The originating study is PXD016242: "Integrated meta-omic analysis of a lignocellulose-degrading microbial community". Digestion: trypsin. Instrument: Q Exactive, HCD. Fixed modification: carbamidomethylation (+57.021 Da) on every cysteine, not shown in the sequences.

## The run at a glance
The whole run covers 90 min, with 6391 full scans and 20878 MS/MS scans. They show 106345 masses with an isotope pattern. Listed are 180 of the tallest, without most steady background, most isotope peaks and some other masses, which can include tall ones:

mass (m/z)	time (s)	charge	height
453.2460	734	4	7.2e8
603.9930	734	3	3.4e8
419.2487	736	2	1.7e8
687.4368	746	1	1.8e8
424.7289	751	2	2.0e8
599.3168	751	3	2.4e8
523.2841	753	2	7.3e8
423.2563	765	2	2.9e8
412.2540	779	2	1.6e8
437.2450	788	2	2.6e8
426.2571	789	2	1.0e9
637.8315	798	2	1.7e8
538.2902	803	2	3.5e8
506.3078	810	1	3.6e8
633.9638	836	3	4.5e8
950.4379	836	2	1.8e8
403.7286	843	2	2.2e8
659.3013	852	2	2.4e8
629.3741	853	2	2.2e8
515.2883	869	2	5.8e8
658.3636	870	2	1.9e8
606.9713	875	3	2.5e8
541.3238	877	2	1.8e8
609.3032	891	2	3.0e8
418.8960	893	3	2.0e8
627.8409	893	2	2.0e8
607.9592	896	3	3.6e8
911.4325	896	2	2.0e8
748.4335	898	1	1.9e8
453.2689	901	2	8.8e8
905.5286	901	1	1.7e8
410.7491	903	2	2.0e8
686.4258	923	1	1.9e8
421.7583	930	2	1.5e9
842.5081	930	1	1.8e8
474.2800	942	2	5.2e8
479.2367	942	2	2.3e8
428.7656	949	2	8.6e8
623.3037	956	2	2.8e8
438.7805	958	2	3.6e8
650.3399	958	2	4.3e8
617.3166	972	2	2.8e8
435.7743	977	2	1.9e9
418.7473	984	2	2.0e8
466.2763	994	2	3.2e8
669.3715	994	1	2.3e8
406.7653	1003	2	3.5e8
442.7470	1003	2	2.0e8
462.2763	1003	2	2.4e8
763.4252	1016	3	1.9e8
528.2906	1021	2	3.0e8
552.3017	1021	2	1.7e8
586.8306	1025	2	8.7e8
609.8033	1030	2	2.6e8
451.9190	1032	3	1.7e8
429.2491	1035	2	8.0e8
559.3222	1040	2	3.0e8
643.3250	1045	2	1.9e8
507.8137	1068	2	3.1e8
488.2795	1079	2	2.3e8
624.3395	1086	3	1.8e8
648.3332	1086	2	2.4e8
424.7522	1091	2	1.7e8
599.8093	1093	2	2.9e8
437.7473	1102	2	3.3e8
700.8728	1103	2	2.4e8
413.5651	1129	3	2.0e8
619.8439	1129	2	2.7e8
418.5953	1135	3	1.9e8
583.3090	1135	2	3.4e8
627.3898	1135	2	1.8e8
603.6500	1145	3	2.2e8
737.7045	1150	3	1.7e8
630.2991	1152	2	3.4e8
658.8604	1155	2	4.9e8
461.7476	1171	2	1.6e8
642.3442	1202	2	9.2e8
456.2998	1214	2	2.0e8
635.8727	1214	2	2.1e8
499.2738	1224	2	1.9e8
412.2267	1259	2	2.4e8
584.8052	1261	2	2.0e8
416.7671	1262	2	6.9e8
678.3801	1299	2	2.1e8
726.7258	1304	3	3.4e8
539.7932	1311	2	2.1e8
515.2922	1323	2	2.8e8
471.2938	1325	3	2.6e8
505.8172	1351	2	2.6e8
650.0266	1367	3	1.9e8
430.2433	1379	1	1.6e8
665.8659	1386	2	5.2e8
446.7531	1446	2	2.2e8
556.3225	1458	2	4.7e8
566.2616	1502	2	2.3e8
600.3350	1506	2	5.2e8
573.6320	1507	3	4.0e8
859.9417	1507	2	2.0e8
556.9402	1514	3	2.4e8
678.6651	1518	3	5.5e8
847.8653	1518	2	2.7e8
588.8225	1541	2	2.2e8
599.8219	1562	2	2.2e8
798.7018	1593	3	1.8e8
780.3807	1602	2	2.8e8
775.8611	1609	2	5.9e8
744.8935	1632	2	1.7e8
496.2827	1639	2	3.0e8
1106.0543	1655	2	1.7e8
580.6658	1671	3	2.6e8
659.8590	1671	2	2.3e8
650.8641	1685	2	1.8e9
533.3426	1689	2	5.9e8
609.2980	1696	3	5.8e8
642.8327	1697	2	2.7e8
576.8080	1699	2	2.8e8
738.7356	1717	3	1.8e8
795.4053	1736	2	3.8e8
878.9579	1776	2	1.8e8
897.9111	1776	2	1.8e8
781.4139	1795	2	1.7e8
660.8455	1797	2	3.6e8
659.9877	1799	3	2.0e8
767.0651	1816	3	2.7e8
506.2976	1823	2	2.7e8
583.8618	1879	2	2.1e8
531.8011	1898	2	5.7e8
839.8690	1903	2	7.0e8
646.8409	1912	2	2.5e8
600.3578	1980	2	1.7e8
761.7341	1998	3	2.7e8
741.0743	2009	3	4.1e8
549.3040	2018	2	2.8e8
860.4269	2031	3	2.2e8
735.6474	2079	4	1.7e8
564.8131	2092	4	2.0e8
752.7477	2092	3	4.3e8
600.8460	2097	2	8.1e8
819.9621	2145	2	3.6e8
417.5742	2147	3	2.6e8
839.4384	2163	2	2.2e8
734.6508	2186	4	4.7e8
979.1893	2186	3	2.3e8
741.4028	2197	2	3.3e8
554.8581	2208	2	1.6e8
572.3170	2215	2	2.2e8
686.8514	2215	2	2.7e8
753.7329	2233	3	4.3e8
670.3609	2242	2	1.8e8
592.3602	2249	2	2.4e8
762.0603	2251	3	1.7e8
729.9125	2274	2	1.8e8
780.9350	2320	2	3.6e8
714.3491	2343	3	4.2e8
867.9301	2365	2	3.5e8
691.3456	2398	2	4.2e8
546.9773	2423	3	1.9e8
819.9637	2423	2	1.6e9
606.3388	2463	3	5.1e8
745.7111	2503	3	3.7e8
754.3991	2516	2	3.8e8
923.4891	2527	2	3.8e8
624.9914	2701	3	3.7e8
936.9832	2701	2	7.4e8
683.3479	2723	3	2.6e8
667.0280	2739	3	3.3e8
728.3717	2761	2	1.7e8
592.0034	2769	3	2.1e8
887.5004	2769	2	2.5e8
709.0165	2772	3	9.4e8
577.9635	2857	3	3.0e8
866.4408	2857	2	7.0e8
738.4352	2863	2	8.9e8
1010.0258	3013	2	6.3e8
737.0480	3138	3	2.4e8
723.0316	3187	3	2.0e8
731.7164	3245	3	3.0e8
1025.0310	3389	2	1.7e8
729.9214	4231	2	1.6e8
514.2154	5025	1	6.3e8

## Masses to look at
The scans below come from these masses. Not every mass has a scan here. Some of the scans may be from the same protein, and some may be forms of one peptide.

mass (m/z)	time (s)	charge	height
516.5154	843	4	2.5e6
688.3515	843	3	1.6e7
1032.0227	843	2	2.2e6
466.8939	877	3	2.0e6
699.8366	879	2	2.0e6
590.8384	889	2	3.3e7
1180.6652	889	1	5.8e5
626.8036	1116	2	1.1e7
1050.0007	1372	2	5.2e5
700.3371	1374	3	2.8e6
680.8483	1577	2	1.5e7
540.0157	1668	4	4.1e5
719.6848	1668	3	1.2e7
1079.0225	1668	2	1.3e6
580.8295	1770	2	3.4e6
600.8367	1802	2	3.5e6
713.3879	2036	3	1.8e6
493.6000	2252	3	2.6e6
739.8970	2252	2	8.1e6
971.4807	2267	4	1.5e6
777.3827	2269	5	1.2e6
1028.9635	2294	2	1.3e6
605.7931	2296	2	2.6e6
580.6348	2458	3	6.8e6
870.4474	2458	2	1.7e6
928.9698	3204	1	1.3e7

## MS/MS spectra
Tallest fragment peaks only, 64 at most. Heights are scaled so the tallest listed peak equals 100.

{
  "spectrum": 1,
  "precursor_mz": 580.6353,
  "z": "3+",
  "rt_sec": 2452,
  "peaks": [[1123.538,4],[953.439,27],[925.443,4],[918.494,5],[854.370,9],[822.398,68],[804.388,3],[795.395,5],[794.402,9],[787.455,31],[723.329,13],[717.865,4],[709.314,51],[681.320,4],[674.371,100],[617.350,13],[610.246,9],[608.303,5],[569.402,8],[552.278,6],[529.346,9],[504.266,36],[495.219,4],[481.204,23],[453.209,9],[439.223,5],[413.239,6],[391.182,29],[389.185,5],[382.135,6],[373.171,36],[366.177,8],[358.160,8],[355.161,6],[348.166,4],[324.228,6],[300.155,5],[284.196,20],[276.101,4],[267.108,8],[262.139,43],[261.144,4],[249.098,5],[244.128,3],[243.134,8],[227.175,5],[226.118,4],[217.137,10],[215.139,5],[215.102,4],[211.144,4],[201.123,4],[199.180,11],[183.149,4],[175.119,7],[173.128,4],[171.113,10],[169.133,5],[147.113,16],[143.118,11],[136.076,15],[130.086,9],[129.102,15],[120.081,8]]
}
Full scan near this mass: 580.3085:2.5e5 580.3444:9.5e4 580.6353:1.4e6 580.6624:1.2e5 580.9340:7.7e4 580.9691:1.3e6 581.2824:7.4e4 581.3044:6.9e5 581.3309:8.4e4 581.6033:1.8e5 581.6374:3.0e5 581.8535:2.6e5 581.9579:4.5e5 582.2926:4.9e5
Proposed peptide: VDEHVELMIGLIEDK [99%]
From: Coenzyme F420 hydrogenase subunit alpha (frhA, P19496, Methanothermobacter thermautotrophicus)
Fragment matches:
- y6, 674.371
- b7, 822.398
- b6, 709.314
- y2, 262.139
- y4, 504.266
- y3-18, 373.171
- y7, 787.455
- y3, 391.182
- b8, 953.439
- b4, 481.204
- IGL internal, 284.196
- y1, 147.113
- y1-18, 129.102
- y5, 617.350
- LI-28 internal, 199.180
- IG-28 internal, 143.118
- IG internal, 171.113
- a7, 794.402
- y1-17, 130.086
- a4, 453.209
- IED internal, 358.160
- EL internal, 243.134
- EHV internal, 366.177
- EH internal, 267.108
- DEH internal, 382.135
- GLIE internal, 413.239
- b6^2, 355.161
- y8, 918.494
- LI internal, 227.175
- EL-28 internal, 215.139
- EH-18 internal, 249.098
- EHVE internal, 495.219
- a8, 925.443
- a6, 681.320
- b10, 1123.538
- EHV-18 internal, 348.166
- b2, 215.102
- y2-18, 244.128
- b7-18, 804.388

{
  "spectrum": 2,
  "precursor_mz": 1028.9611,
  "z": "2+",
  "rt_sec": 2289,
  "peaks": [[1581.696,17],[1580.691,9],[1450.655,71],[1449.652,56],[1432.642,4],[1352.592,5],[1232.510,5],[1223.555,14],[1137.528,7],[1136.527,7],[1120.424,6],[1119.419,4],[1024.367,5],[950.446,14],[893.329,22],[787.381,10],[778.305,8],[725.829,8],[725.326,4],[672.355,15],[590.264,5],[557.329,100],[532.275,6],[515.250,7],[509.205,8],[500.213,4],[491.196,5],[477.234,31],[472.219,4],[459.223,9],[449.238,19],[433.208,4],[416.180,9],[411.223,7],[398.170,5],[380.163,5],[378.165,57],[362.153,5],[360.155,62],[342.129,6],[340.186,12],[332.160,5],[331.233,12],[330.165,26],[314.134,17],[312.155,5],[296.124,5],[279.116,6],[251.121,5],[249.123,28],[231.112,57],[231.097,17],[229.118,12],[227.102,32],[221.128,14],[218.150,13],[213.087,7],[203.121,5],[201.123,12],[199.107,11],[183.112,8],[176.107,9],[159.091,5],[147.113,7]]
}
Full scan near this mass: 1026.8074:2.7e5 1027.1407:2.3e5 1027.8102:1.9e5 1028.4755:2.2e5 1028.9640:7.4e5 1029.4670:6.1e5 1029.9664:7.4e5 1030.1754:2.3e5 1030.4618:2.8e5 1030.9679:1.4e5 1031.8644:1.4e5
Proposed peptide: FTEVMPESWYDDPEIAK [99%]
From: Coenzyme F420 hydrogenase subunit alpha (frhA, P19496, Methanothermobacter thermautotrophicus)
Fragment matches:
- y5, 557.329
- y12+i, 1450.655
- b3-18, 360.155
- b3, 378.165
- b2-18, 231.112
- y12, 1449.652
- PE internal, 227.102
- b4, 477.234
- b2, 249.123
- TEV internal, 330.165
- a4, 449.238
- PES internal, 314.134
- TE internal, 231.097
- y6, 672.355
- y8, 950.446
- a2, 221.128
- y10, 1223.555
- y2, 218.150
- y3, 331.233
- y2-17, 201.123
- EV internal, 229.118
- PEI internal, 340.186
- PE-28 internal, 199.107
- y7, 787.381
- b4-18, 459.223
- y13, 1580.691
- PESWYD internal, 778.305
- y9+i, 1137.528
- PEIA internal, 411.223
- y9, 1136.527
- y1, 147.113
- DP internal, 213.087
- DPE internal, 342.129
- imm(W), 159.091
- PES-18 internal, 296.124
- TEV-18 internal, 312.155
- b5-18, 590.264
- y11, 1352.592
- PESW internal, 500.213
- y12^2, 725.326

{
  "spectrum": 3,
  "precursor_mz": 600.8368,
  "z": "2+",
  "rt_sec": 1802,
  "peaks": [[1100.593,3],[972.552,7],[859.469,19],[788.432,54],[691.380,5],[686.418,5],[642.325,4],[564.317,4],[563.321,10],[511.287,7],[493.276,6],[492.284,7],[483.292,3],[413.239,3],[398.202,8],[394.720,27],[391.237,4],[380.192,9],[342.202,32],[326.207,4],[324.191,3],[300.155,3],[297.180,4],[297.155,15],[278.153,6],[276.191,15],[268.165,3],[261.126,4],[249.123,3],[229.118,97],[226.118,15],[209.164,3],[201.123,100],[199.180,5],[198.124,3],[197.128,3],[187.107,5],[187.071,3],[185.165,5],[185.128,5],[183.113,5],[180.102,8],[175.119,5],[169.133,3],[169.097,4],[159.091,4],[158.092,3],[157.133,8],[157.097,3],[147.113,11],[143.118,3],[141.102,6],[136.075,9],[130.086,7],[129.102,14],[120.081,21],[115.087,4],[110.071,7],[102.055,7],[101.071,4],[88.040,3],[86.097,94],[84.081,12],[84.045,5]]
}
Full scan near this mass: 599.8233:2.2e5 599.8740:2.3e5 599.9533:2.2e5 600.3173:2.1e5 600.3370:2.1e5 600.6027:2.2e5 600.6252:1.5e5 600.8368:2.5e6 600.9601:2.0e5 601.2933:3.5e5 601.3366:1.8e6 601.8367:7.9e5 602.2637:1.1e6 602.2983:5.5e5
Proposed peptide: DLLAPQATLMK [99%]
From: Oligopeptide transporter, OPT family (COPRO5265_1262, B5Y9W7, Coprothermobacter proteolyticus)
Fragment matches:
- a2, 201.123
- b2, 229.118
- imm(L/I), 86.097
- y7, 788.432
- b3, 342.202
- y7^2, 394.720
- y8, 859.469
- APQ internal, 297.155
- PQ internal, 226.118
- y1-18, 129.102
- imm(K-17), 84.081
- y1, 147.113
- y5, 563.321
- LA-28 internal, 157.133
- PQAT internal, 398.202
- y9, 972.552
- PQATL internal, 511.287
- y1-17, 130.086
- y4, 492.284
- AP-28 internal, 141.102
- y2, 278.153
- LA internal, 185.128
- imm(Q-17), 84.045
- y6, 691.380
- AP internal, 169.097
- imm(Q), 101.071
- PQATLM internal, 642.325
- y3, 391.237
- y2-17, 261.126
- a1, 88.040
- b3-18, 324.191
- b4, 413.239
- PQ-28 internal, 198.124

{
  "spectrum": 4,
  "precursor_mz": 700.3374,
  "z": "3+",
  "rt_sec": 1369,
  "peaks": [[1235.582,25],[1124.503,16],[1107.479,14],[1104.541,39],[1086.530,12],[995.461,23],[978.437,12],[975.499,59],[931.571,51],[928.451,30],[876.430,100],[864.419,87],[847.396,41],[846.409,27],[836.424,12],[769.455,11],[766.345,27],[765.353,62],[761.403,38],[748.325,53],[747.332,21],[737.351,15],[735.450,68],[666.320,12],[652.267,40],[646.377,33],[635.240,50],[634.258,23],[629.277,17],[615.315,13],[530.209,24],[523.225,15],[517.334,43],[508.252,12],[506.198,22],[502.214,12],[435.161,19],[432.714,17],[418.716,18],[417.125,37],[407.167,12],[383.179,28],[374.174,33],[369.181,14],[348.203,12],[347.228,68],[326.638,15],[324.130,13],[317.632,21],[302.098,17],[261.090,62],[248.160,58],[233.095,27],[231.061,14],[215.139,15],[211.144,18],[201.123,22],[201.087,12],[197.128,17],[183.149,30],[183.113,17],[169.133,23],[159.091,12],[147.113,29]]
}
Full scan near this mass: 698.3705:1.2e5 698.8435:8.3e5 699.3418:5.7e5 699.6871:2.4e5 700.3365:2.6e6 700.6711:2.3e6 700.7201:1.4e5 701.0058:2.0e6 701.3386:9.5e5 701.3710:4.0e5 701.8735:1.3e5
Proposed peptide: QEGHAELVMEVDDEGIVTK [99%]
From: Coenzyme F420 hydrogenase subunit alpha (frhA, P19496, Methanothermobacter thermautotrophicus)
Fragment matches:
- y8, 876.430
- b8, 864.419
- y3, 347.228
- b7, 765.353
- ME internal, 261.090
- y9, 975.499
- y2, 248.160
- b7-17, 748.325
- b6-17, 635.240
- y5, 517.334
- b8-17, 847.396
- b6, 652.267
- y10, 1104.541
- y7, 761.403
- DDEG internal, 417.125
- y6, 646.377
- b7-18^2, 374.174
- y1, 147.113
- b7^2, 383.179
- b8-18, 846.409
- ME-28 internal, 233.095
- y11, 1235.582
- b6-18, 634.258
- b9, 995.461
- VT internal, 201.123
- b5-17, 506.198
- b6-18^2, 317.632
- b4-17, 435.161
- b8^2, 432.714
- DEG internal, 302.098
- VT-18 internal, 183.113
- b10, 1124.503
- b6^2, 326.638
- b5, 523.225
- b10-17, 1107.479
- DD internal, 231.061
- EGH internal, 324.130
- y10-18, 1086.530
- a8, 836.424
- b9-17, 978.437
- AE internal, 201.087

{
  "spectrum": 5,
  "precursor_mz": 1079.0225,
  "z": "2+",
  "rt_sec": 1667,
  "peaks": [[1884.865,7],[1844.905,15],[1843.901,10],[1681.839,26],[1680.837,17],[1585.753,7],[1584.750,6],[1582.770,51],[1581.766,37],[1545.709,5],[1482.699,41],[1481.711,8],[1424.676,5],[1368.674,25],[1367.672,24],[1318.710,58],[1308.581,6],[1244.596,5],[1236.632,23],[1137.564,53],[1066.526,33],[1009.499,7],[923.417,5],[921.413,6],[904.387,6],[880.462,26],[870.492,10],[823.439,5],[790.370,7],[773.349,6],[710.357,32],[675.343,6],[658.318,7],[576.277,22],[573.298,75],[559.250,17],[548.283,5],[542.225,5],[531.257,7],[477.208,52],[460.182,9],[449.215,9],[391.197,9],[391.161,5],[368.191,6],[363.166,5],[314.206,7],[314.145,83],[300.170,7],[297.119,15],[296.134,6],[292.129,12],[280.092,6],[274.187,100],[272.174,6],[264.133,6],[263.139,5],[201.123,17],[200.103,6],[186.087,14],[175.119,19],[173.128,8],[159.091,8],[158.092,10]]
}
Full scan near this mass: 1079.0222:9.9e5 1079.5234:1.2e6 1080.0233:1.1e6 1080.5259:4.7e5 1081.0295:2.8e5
Proposed peptide: NAQYVVDMVAGEGIHPSDVR [99%]
From: Coenzyme F420 hydrogenase subunit alpha (frhA, P19496, Methanothermobacter thermautotrophicus)
Fragment matches:
- y2, 274.187
- b3, 314.145
- y5, 573.298
- y11, 1137.564
- b4, 477.208
- y15+i, 1582.770
- y14, 1482.699
- y15, 1581.766
- y10, 1066.526
- y6, 710.357
- y16+i, 1681.839
- y8, 880.462
- y13+i, 1368.674
- y13, 1367.672
- y12, 1236.632
- b5, 576.277
- y1, 175.119
- b5-17, 559.250
- y16, 1680.837
- b3-17, 297.119
- y17+i, 1844.905
- b2, 186.087
- QY internal, 292.129
- y17, 1843.901
- a2, 158.092
- a4, 449.215
- b4-17, 460.182
- QYV internal, 391.197
- b15+i, 1585.753
- b6-17, 658.318
- b7, 790.370
- y9, 1009.499
- b6, 675.343
- b15, 1584.750
- b8, 921.413
- AQ internal, 200.103
- QY-28 internal, 264.133
- b3-18, 296.134
- b7-17, 773.349
- b8-17, 904.387
- a5, 548.283
- AQY internal, 363.166
- YV internal, 263.139
- y7, 823.439

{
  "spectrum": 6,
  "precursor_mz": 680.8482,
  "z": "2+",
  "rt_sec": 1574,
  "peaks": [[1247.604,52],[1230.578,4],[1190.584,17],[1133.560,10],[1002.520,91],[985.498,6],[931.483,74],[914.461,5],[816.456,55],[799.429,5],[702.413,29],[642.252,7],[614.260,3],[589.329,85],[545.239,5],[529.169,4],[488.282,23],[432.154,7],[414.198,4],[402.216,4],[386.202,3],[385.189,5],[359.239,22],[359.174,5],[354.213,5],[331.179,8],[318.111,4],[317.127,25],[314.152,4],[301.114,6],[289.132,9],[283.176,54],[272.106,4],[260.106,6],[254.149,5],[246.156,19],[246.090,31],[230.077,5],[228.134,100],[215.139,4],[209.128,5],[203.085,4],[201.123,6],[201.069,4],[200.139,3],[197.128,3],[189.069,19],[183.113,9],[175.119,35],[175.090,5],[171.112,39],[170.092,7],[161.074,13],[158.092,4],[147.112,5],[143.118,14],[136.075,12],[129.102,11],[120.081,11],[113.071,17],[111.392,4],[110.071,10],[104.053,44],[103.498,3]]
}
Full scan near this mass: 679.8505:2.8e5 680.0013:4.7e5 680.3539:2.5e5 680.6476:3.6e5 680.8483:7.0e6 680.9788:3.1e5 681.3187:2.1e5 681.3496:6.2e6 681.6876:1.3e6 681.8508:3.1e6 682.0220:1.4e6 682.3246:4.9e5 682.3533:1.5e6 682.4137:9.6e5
Proposed peptide: IGGMADNITELAR [99%]
From: Coenzyme F420 hydrogenase subunit alpha (frhA, P19496, Methanothermobacter thermautotrophicus)
Fragment matches:
- b3, 228.134
- y9, 1002.520
- y5, 589.329
- y8, 931.483
- y7, 816.456
- y12, 1247.604
- imm(M), 104.053
- b2, 171.112
- y1, 175.119
- GGM internal, 246.090
- y6, 702.413
- GGMA internal, 317.127
- y4, 488.282
- y3, 359.239
- y2, 246.156
- GM internal, 189.069
- y11, 1190.584
- a2, 143.118
- GM-28 internal, 161.074
- y10, 1133.560
- a4, 331.179
- b7-17, 642.252
- MADN internal, 432.154
- y9-17, 985.498
- ADN internal, 301.114
- GMA internal, 260.106
- DN internal, 230.077
- b4, 359.174
- y7-17, 799.429
- y8-17, 914.461
- b6, 545.239
- MA-28 internal, 175.090
- IT internal, 215.139
- y1-17, 158.092
- y12-17, 1230.578
- ADNI internal, 414.198
- MAD internal, 318.111
- MA internal, 203.085
- a3, 200.139
- IT-18 internal, 197.128

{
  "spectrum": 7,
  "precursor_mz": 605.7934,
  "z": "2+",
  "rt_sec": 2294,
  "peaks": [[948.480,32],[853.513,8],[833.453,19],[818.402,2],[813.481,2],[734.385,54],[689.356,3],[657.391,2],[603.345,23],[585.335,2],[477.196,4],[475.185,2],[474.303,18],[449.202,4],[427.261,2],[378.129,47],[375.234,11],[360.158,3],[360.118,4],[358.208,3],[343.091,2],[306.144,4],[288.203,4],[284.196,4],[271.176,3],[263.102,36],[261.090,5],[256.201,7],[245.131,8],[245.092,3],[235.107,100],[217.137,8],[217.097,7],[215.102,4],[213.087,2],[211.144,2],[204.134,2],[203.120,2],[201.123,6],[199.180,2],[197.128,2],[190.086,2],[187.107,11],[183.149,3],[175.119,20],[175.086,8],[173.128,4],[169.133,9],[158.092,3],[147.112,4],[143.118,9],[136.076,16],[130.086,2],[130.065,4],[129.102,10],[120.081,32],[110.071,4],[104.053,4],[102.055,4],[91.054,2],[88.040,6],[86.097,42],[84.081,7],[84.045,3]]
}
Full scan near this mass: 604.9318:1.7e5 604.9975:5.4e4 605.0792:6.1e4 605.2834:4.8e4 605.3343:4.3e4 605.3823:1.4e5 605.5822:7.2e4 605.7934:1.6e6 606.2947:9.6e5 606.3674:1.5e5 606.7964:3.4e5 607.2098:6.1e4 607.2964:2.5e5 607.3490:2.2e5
Proposed peptide: no reliable match

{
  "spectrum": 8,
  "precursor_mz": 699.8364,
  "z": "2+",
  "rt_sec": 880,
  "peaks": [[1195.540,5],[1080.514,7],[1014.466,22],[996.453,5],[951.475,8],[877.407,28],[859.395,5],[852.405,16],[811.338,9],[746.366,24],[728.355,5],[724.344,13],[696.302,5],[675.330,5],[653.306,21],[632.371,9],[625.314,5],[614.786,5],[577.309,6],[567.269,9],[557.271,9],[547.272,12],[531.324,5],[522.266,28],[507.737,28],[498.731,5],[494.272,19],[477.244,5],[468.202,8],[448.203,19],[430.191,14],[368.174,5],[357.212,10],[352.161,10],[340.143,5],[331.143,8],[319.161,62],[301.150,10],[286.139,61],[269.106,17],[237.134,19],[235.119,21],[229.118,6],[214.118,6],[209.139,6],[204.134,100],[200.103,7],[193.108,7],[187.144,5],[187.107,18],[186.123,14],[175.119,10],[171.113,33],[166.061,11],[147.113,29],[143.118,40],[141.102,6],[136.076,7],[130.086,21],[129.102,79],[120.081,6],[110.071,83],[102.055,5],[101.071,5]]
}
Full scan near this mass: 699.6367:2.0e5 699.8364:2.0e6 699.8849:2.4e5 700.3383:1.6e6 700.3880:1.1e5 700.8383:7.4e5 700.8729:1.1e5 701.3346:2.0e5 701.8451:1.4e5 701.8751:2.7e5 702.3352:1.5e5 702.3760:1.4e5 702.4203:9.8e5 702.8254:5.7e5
Proposed peptide: GLDVHMAQVEN[+0.9840]GK [99%]
From: Coenzyme F420 hydrogenase subunit alpha (frhA, P19496, Methanothermobacter thermautotrophicus)
Fragment matches:
- y2, 204.134
- imm(H), 110.071
- y1-18, 129.102
- y3, 319.161
- b3, 286.139
- a2, 143.118
- b2, 171.113
- y1, 147.113
- y8, 877.407
- y9^2, 507.737
- b5, 522.266
- y7, 746.366
- y9, 1014.466
- b6, 653.306
- y1-17, 130.086
- VH internal, 237.134
- y4, 448.203
- a5, 494.272
- y2-17, 187.107
- HM internal, 269.106
- b8, 852.405
- y4-18, 430.191
- y2-18, 186.123
- b7, 724.344
- y5, 547.272
- DVH internal, 352.161
- y3-18, 301.150
- y10^2, 557.271
- MAQ internal, 331.143
- b9, 951.475
- HMAQ internal, 468.202
- AQ internal, 200.103
- b10, 1080.514
- LD internal, 229.118
- VH-28 internal, 209.139
- imm(Q), 101.071
- y9-18^2, 498.731
- y11^2, 614.786
- y8-18, 859.395
- y7-18, 728.355
- a6, 625.314
- y6, 675.330
- b11, 1195.540
- HMA internal, 340.143
- imm(E), 102.055
- y9-18, 996.453
- VHM internal, 368.174

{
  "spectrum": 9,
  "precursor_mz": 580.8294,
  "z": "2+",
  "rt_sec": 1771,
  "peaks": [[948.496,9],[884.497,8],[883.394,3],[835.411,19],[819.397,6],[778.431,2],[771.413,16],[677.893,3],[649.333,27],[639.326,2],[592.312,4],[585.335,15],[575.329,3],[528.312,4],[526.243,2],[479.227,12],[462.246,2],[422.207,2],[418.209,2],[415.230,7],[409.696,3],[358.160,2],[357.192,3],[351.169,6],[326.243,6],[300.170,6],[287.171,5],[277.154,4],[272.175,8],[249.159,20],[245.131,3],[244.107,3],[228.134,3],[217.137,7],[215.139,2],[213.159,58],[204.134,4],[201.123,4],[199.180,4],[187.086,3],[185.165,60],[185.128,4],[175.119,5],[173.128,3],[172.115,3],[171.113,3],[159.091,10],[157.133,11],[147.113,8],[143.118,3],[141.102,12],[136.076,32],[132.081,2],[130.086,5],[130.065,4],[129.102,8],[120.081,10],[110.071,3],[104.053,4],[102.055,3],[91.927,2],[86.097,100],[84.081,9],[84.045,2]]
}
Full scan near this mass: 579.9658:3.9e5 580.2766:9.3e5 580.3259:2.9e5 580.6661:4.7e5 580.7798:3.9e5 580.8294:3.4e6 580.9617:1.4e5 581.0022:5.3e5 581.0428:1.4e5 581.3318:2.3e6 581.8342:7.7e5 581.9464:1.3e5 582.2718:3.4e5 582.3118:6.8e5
Proposed peptide: VIIWGLGAM[+15.9949]GK [99%]
From: 2,4-diaminopentanoate:NAD(P)+ oxidoreductase (SAMN05660923_00499, A0A1H2SQ70, Tepidimicrobium xylanilyticum)
Fragment matches:
- imm(L/I), 86.097
- a2, 185.165
- b2, 213.159
- y7, 649.333
- y8, 835.411
- y8-64, 771.413
- y7-64, 585.335
- y5, 479.227
- imm(W), 159.091
- y9, 948.496
- imm(K-17), 84.081
- y1-18, 129.102
- IW-28 internal, 272.175
- y1, 147.113
- y9-64, 884.497
- y5-64, 415.230
- y3, 351.169
- IW internal, 300.170
- b3, 326.243
- y1-17, 130.086
- y3-64, 287.171
- y6, 592.312
- y2, 204.134
- imm(M), 104.053
- y6-64, 528.312
- GL-28 internal, 143.118
- IWG internal, 357.192
- y8-17^2, 409.696
- WG internal, 244.107
- GL internal, 171.113
- GLG internal, 228.134
- y8^2, 418.209
- y4, 422.207

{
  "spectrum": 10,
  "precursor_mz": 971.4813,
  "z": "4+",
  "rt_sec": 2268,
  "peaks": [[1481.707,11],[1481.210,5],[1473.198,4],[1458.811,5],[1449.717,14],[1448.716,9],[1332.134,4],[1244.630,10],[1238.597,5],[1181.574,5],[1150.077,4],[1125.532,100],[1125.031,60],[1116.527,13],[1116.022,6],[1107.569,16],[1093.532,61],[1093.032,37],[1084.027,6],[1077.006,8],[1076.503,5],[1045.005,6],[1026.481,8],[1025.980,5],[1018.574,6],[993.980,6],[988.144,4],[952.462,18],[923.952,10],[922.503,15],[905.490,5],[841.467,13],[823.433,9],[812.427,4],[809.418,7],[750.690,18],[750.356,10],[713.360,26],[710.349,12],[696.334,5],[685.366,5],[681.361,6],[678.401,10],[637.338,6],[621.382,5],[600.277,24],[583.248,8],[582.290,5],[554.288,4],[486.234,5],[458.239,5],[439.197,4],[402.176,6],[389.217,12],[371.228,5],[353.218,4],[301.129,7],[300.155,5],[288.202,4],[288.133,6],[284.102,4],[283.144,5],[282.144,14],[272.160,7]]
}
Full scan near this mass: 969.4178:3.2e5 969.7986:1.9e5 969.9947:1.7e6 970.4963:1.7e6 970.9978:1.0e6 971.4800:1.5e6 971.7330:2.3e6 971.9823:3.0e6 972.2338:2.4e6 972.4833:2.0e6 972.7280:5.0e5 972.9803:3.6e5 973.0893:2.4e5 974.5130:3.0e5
Proposed peptide: IQFYSALVPTTWNIPTM[+15.9949]GPATEGFHHEYGPHVIR [99%]
From: Coenzyme F420 hydrogenase subunit alpha (frhA, P19496, Methanothermobacter thermautotrophicus)
Fragment matches:
- y20^2+i, 1125.532
- y20-64^2+i, 1093.532
- y20^2, 1125.031
- y20-64^2, 1093.032
- PTTWNI internal, 713.360
- PTTWN internal, 600.277
- y20^3+i, 750.690
- y17^2, 952.462
- y9, 1107.569
- b8, 922.503
- PTT-18 internal, 282.144
- y12+i, 1449.717
- y7, 841.467
- y20-17^2, 1116.527
- b6, 710.349
- b3, 389.217
- y26^2+i, 1481.707
- y6, 678.401
- y20^3, 750.356
- y10, 1244.630
- y16^2, 923.952
- b7, 823.433
- y12, 1448.716
- y18^2+i, 1026.481
- y19^2+i, 1077.006
- SAL internal, 272.160
- y20-18^2, 1116.022
- TWN internal, 402.176
- y18-64^2, 993.980
- PTT internal, 300.155
- y18^2, 1025.980
- y21^2, 1181.574
- y19^2, 1076.503
- y26^2, 1481.210
- PTTW internal, 486.234
- y22^2, 1238.597
- y5, 621.382
- SALV internal, 371.228
- y2, 288.202
- QFY internal, 439.197
- y9^2, 554.288

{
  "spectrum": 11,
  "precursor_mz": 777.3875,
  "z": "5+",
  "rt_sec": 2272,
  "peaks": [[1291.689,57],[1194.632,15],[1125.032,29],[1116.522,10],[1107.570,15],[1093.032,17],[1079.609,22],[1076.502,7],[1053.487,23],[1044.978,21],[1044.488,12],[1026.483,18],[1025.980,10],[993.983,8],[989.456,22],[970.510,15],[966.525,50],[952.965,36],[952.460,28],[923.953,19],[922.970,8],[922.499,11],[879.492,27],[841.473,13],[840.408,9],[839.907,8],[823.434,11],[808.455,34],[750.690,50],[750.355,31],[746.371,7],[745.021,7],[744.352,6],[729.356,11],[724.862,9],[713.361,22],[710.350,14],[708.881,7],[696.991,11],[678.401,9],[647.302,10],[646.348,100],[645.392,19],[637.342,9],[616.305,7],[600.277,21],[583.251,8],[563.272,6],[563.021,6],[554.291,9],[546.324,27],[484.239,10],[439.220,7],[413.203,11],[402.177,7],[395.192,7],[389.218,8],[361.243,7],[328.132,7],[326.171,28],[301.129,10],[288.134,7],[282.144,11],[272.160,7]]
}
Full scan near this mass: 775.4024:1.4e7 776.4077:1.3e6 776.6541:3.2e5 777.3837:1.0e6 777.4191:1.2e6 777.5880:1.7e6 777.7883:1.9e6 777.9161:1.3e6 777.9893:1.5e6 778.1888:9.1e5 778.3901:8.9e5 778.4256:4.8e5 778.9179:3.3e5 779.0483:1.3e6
Same neutral mass as scan 10, in a different charge state and at about the same time. The peaks in common include scan 10's y9, y9^2, y16^2, y17^2, y18^2, y19^2, y20^2 and y20^3.
Proposed peptide: IQFYSALVPTTWNIPTM[+15.9949]GPATEGFHHEYGPHVIR [90%]
From: Coenzyme F420 hydrogenase subunit alpha (frhA, P19496, Methanothermobacter thermautotrophicus)
Fragment matches:
- y20^3+i, 750.690
- y17^2+i, 952.965
- y20^3, 750.355
- y20^2, 1125.032
- y17^2, 952.460
- PTTWNI internal, 713.361
- PTTWN internal, 600.277
- y16^2, 923.953
- y18^2+i, 1026.483
- y20-64^2, 1093.032
- y8, 970.510
- y9, 1107.570
- b6, 710.350
- y7, 841.473
- b7, 823.434
- b8, 922.499
- y18^2, 1025.980
- y20-17^2, 1116.522
- y14^2+i, 840.408
- y9^2, 554.291
- y6, 678.401
- y12^2, 724.862
- y14^2, 839.907
- b3, 389.218
- y18-64^2, 993.983
- y19^2, 1076.502
- TWN internal, 402.177
- SAL internal, 272.160
- y16^3, 616.305

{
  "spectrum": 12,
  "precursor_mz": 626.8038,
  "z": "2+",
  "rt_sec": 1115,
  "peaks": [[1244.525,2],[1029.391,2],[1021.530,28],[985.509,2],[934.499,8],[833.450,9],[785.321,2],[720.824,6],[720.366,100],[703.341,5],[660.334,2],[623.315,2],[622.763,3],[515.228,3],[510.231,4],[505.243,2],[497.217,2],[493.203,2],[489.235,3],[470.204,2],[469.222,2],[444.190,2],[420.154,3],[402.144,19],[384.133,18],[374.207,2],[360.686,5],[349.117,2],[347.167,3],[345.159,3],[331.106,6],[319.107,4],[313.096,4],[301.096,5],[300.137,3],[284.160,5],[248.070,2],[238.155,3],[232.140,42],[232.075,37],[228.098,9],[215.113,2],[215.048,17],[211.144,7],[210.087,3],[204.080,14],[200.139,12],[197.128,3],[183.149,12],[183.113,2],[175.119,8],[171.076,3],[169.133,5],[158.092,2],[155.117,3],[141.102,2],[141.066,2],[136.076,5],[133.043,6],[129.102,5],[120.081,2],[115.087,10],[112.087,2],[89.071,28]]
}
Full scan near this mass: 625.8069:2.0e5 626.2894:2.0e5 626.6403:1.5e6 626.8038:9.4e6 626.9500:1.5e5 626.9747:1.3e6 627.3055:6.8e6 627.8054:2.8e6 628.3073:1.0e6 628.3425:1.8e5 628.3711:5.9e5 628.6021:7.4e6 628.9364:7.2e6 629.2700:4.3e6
Proposed peptide: ACSTIPLYDGR [99%]
From: Coenzyme F420 hydrogenase subunit alpha (frhA, P19496, Methanothermobacter thermautotrophicus)
Fragment matches:
- y6, 720.366
- y2, 232.140
- b2, 232.075
- y9, 1021.530
- b4-18, 402.144
- a2, 204.080
- IP-28 internal, 183.149
- y7, 833.450
- y8, 934.499
- y1, 175.119
- IP internal, 211.144
- CST-18 internal, 331.106
- imm(C(cam)), 133.043
- y6^2, 360.686
- b3-18, 301.096
- imm(Y), 136.076
- y6-17, 703.341
- y4, 510.231
- b3, 319.107
- b4, 420.154
- y3, 347.167
- PLYD internal, 489.235
- b5-18, 515.228
- CS internal, 248.070
- PLY internal, 374.207
- y5, 623.315
- y4-17, 493.203
- y2-17, 215.113
- y1-17, 158.092
- imm(R-17), 112.087
- CST internal, 349.117

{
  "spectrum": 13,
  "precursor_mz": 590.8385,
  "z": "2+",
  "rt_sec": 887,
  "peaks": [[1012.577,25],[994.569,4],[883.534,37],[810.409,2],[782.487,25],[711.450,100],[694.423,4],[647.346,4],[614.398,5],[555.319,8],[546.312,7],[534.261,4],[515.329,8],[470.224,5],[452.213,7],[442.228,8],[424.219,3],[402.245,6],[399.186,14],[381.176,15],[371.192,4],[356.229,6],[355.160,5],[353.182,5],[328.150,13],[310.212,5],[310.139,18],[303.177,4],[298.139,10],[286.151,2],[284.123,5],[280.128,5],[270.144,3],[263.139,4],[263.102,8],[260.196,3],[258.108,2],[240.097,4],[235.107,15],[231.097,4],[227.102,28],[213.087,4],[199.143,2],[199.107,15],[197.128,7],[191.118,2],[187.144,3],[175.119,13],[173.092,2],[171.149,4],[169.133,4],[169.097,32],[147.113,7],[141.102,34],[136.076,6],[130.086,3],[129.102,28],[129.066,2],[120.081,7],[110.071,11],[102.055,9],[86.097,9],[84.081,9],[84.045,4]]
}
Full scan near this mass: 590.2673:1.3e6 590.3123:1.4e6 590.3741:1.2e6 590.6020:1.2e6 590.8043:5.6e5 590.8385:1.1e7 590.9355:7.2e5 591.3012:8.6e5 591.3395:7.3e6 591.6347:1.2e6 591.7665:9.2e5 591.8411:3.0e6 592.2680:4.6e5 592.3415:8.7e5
Proposed peptide: APETAPVIVQR [99%]
From: Coenzyme F420 hydrogenase subunit alpha (frhA, P19496, Methanothermobacter thermautotrophicus)
Fragment matches:
- y6, 711.450
- y8, 883.534
- a2, 141.102
- b2, 169.097
- PE internal, 227.102
- y7, 782.487
- y9, 1012.577
- PET-18 internal, 310.139
- b4-18, 381.176
- PE-28 internal, 199.107
- b4, 399.186
- y1, 175.119
- PET internal, 328.150
- b3, 298.139
- imm(L/I), 86.097
- imm(E), 102.055
- a5, 442.228
- y4, 515.329
- y10^2, 555.319
- b5-18, 452.213
- PV internal, 197.128
- y10-18^2, 546.312
- y3, 402.245
- y6^2, 356.229
- b3-18, 280.128
- b5, 470.224
- y5, 614.398
- PVI internal, 310.212
- PV-28 internal, 169.133
- imm(E-18), 84.045
- ET internal, 231.097
- y9-18, 994.569
- ET-18 internal, 213.087
- y6-17, 694.423
- a4, 371.192
- y2, 303.177
- a3, 270.144
- TA internal, 173.092
- y2-17, 286.151

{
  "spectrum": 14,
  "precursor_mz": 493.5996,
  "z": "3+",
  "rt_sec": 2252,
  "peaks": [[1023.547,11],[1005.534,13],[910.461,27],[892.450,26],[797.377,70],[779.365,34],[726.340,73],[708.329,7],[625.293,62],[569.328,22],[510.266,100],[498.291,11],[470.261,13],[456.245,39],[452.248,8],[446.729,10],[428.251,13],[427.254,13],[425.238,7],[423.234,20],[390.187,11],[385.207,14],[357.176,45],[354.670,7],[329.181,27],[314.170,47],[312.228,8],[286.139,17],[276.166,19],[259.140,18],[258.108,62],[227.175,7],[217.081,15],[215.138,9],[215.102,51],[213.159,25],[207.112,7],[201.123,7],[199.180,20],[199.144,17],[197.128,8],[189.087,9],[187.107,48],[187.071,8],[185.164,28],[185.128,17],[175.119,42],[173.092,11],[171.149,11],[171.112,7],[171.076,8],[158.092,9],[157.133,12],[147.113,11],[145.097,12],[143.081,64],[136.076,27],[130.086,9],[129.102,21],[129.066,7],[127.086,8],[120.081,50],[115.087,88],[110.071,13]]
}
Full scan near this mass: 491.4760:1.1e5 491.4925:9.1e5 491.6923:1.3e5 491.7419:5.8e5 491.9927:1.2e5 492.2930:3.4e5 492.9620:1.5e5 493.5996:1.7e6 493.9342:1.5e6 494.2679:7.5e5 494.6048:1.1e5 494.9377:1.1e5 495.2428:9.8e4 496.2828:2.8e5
Proposed peptide: AADVVIIATDSFTR [99%]
From: 2,4-diaminopentanoate:NAD(P)+ oxidoreductase (SAMN05660923_00499, A0A1H2SQ70, Tepidimicrobium xylanilyticum)
Fragment matches:
- y4, 510.266
- a2, 115.087
- y6, 726.340
- y7, 797.377
- b2, 143.081
- y5, 625.293
- b3, 258.108
- DV internal, 215.102
- imm(F), 120.081
- DV-28 internal, 187.107
- DVV internal, 314.170
- b4, 357.176
- y1, 175.119
- b5, 456.245
- y7-18, 779.365
- VI-28 internal, 185.164
- y8, 910.461
- a4, 329.181
- y8-18, 892.450
- VI internal, 213.159
- b6, 569.328
- y3, 423.234
- II-28 internal, 199.180
- y2, 276.166
- y2-17, 259.140
- ADV internal, 286.139
- VV internal, 199.144
- IA internal, 185.128
- TD internal, 217.081
- ADVV internal, 385.207
- y9-18, 1005.534
- a5, 428.251
- DVVI internal, 427.254
- AT-28 internal, 145.097
- IA-28 internal, 157.133
- y7-18^2, 390.187
- VV-28 internal, 171.149
- y9, 1023.547
- AT internal, 173.092
- y8-18^2, 446.729
- y1-17, 158.092
- TD-28 internal, 189.087
- VVI internal, 312.228
- AD internal, 187.071
- II internal, 227.175
- y6-18, 708.329
- y6-18^2, 354.670

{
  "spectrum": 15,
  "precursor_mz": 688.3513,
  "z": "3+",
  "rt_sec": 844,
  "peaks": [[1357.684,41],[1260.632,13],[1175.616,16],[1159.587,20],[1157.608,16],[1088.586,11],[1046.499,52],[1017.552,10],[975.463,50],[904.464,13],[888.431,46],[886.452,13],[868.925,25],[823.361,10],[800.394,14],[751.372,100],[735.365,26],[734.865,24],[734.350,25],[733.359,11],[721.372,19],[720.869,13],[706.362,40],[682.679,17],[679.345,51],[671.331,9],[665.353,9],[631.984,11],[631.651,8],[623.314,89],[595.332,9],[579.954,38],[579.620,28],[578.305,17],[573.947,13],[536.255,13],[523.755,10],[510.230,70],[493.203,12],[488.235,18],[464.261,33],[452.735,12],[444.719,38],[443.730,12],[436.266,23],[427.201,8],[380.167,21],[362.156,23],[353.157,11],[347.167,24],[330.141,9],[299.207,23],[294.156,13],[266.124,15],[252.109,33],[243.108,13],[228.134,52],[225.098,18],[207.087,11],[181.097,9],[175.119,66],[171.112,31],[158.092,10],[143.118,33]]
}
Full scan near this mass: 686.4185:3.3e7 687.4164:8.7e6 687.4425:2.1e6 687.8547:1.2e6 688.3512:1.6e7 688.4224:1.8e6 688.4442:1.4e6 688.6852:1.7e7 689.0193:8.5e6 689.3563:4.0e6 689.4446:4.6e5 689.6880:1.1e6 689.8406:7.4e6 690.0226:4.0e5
Proposed peptide: GLGVHNQPTLASHQIYGDR [99%]
From: Coenzyme F420 hydrogenase subunit alpha (frhA, P19496, Methanothermobacter thermautotrophicus)
Fragment matches:
- y6, 751.372
- y5, 623.314
- y4, 510.230
- y1, 175.119
- b3, 228.134
- y9, 1046.499
- y12^2, 679.345
- y8, 975.463
- y7, 888.431
- y12, 1357.684
- b7, 706.362
- y7^2, 444.719
- b5, 464.261
- a2, 143.118
- HN internal, 252.109
- b2, 171.112
- y13-17^2+i, 735.365
- y15^2, 868.925
- y6-17, 734.350
- y13-17^2, 734.865
- y3, 347.167
- a5, 436.266
- HNQ internal, 380.167
- y10, 1159.587
- b14^2+i, 721.372
- y8^2, 488.235
- SH internal, 225.098
- p-17^3, 682.679
- b6, 578.305
- b12-18, 1157.608
- b12, 1175.616
- HQ internal, 266.124
- y14^2, 800.394
- y11, 1260.632
- NQ internal, 243.108
- b9-18, 886.452
- b14^2, 720.869
- b9, 904.464
- GVH internal, 294.156
- b9-18^2, 443.730
- y4-17, 493.203
- b9^2, 452.735
- y6-18, 733.359
- b11, 1088.586
- y17^3+i, 631.984
- SHQ internal, 353.157
- SH-18 internal, 207.087
- b10, 1017.552
- y1-17, 158.092
- y9^2, 523.755
- y3-17, 330.141
- y17^3, 631.651

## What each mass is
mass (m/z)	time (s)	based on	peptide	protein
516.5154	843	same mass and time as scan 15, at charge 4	GLGVHNQPTLASHQIYGDR	frhA
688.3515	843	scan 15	GLGVHNQPTLASHQIYGDR	frhA
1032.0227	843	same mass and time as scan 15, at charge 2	GLGVHNQPTLASHQIYGDR	frhA
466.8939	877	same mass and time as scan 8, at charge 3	GLDVHMAQVEN[+0.9840]GK	frhA
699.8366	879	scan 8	GLDVHMAQVEN[+0.9840]GK	frhA
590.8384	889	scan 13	APETAPVIVQR	frhA
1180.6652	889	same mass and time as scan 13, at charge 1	APETAPVIVQR	frhA
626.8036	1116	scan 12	ACSTIPLYDGR	frhA
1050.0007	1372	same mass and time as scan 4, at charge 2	QEGHAELVMEVDDEGIVTK	frhA
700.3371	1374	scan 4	QEGHAELVMEVDDEGIVTK	frhA
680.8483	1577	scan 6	IGGMADNITELAR	frhA
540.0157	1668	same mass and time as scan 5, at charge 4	NAQYVVDMVAGEGIHPSDVR	frhA
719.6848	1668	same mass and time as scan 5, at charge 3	NAQYVVDMVAGEGIHPSDVR	frhA
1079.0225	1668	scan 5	NAQYVVDMVAGEGIHPSDVR	frhA
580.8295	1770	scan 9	VIIWGLGAM[+15.9949]GK	2,4-diaminopentanoate:NAD(P)+ oxidoreductase (A0A1H2SQ70)
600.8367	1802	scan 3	DLLAPQATLMK	Oligopeptide transporter, OPT family (B5Y9W7)
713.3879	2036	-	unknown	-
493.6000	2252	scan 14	AADVVIIATDSFTR	2,4-diaminopentanoate:NAD(P)+ oxidoreductase (A0A1H2SQ70)
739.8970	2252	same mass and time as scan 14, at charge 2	AADVVIIATDSFTR	2,4-diaminopentanoate:NAD(P)+ oxidoreductase (A0A1H2SQ70)
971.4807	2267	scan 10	IQFYSALVPTTWNIPTM[+15.9949]GPATEGFHHEYGPHVIR	frhA
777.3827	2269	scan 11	IQFYSALVPTTWNIPTM[+15.9949]GPATEGFHHEYGPHVIR	frhA
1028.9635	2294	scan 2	FTEVMPESWYDDPEIAK	frhA
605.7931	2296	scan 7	unknown	-
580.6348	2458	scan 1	VDEHVELMIGLIEDK	frhA
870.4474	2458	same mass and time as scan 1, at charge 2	VDEHVELMIGLIEDK	frhA
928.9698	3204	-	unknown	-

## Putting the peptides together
- Scans 1, 2, 4, 5, 6, 8, 10, 11, 12, 13 and 15: 10 peptides of Coenzyme F420 hydrogenase subunit alpha (frhA, P19496, Methanothermobacter thermautotrophicus). These scans cover residues 13-31, 51-61, 136-168, 182-196, 201-219, 227-243, 245-255 and 329-375 of its 405 residues.
- Scans 9 and 14: 2 peptides of 2,4-diaminopentanoate:NAD(P)+ oxidoreductase (SAMN05660923_00499, A0A1H2SQ70, Tepidimicrobium xylanilyticum). These scans cover residues 8-18 and 73-86 of its 348 residues.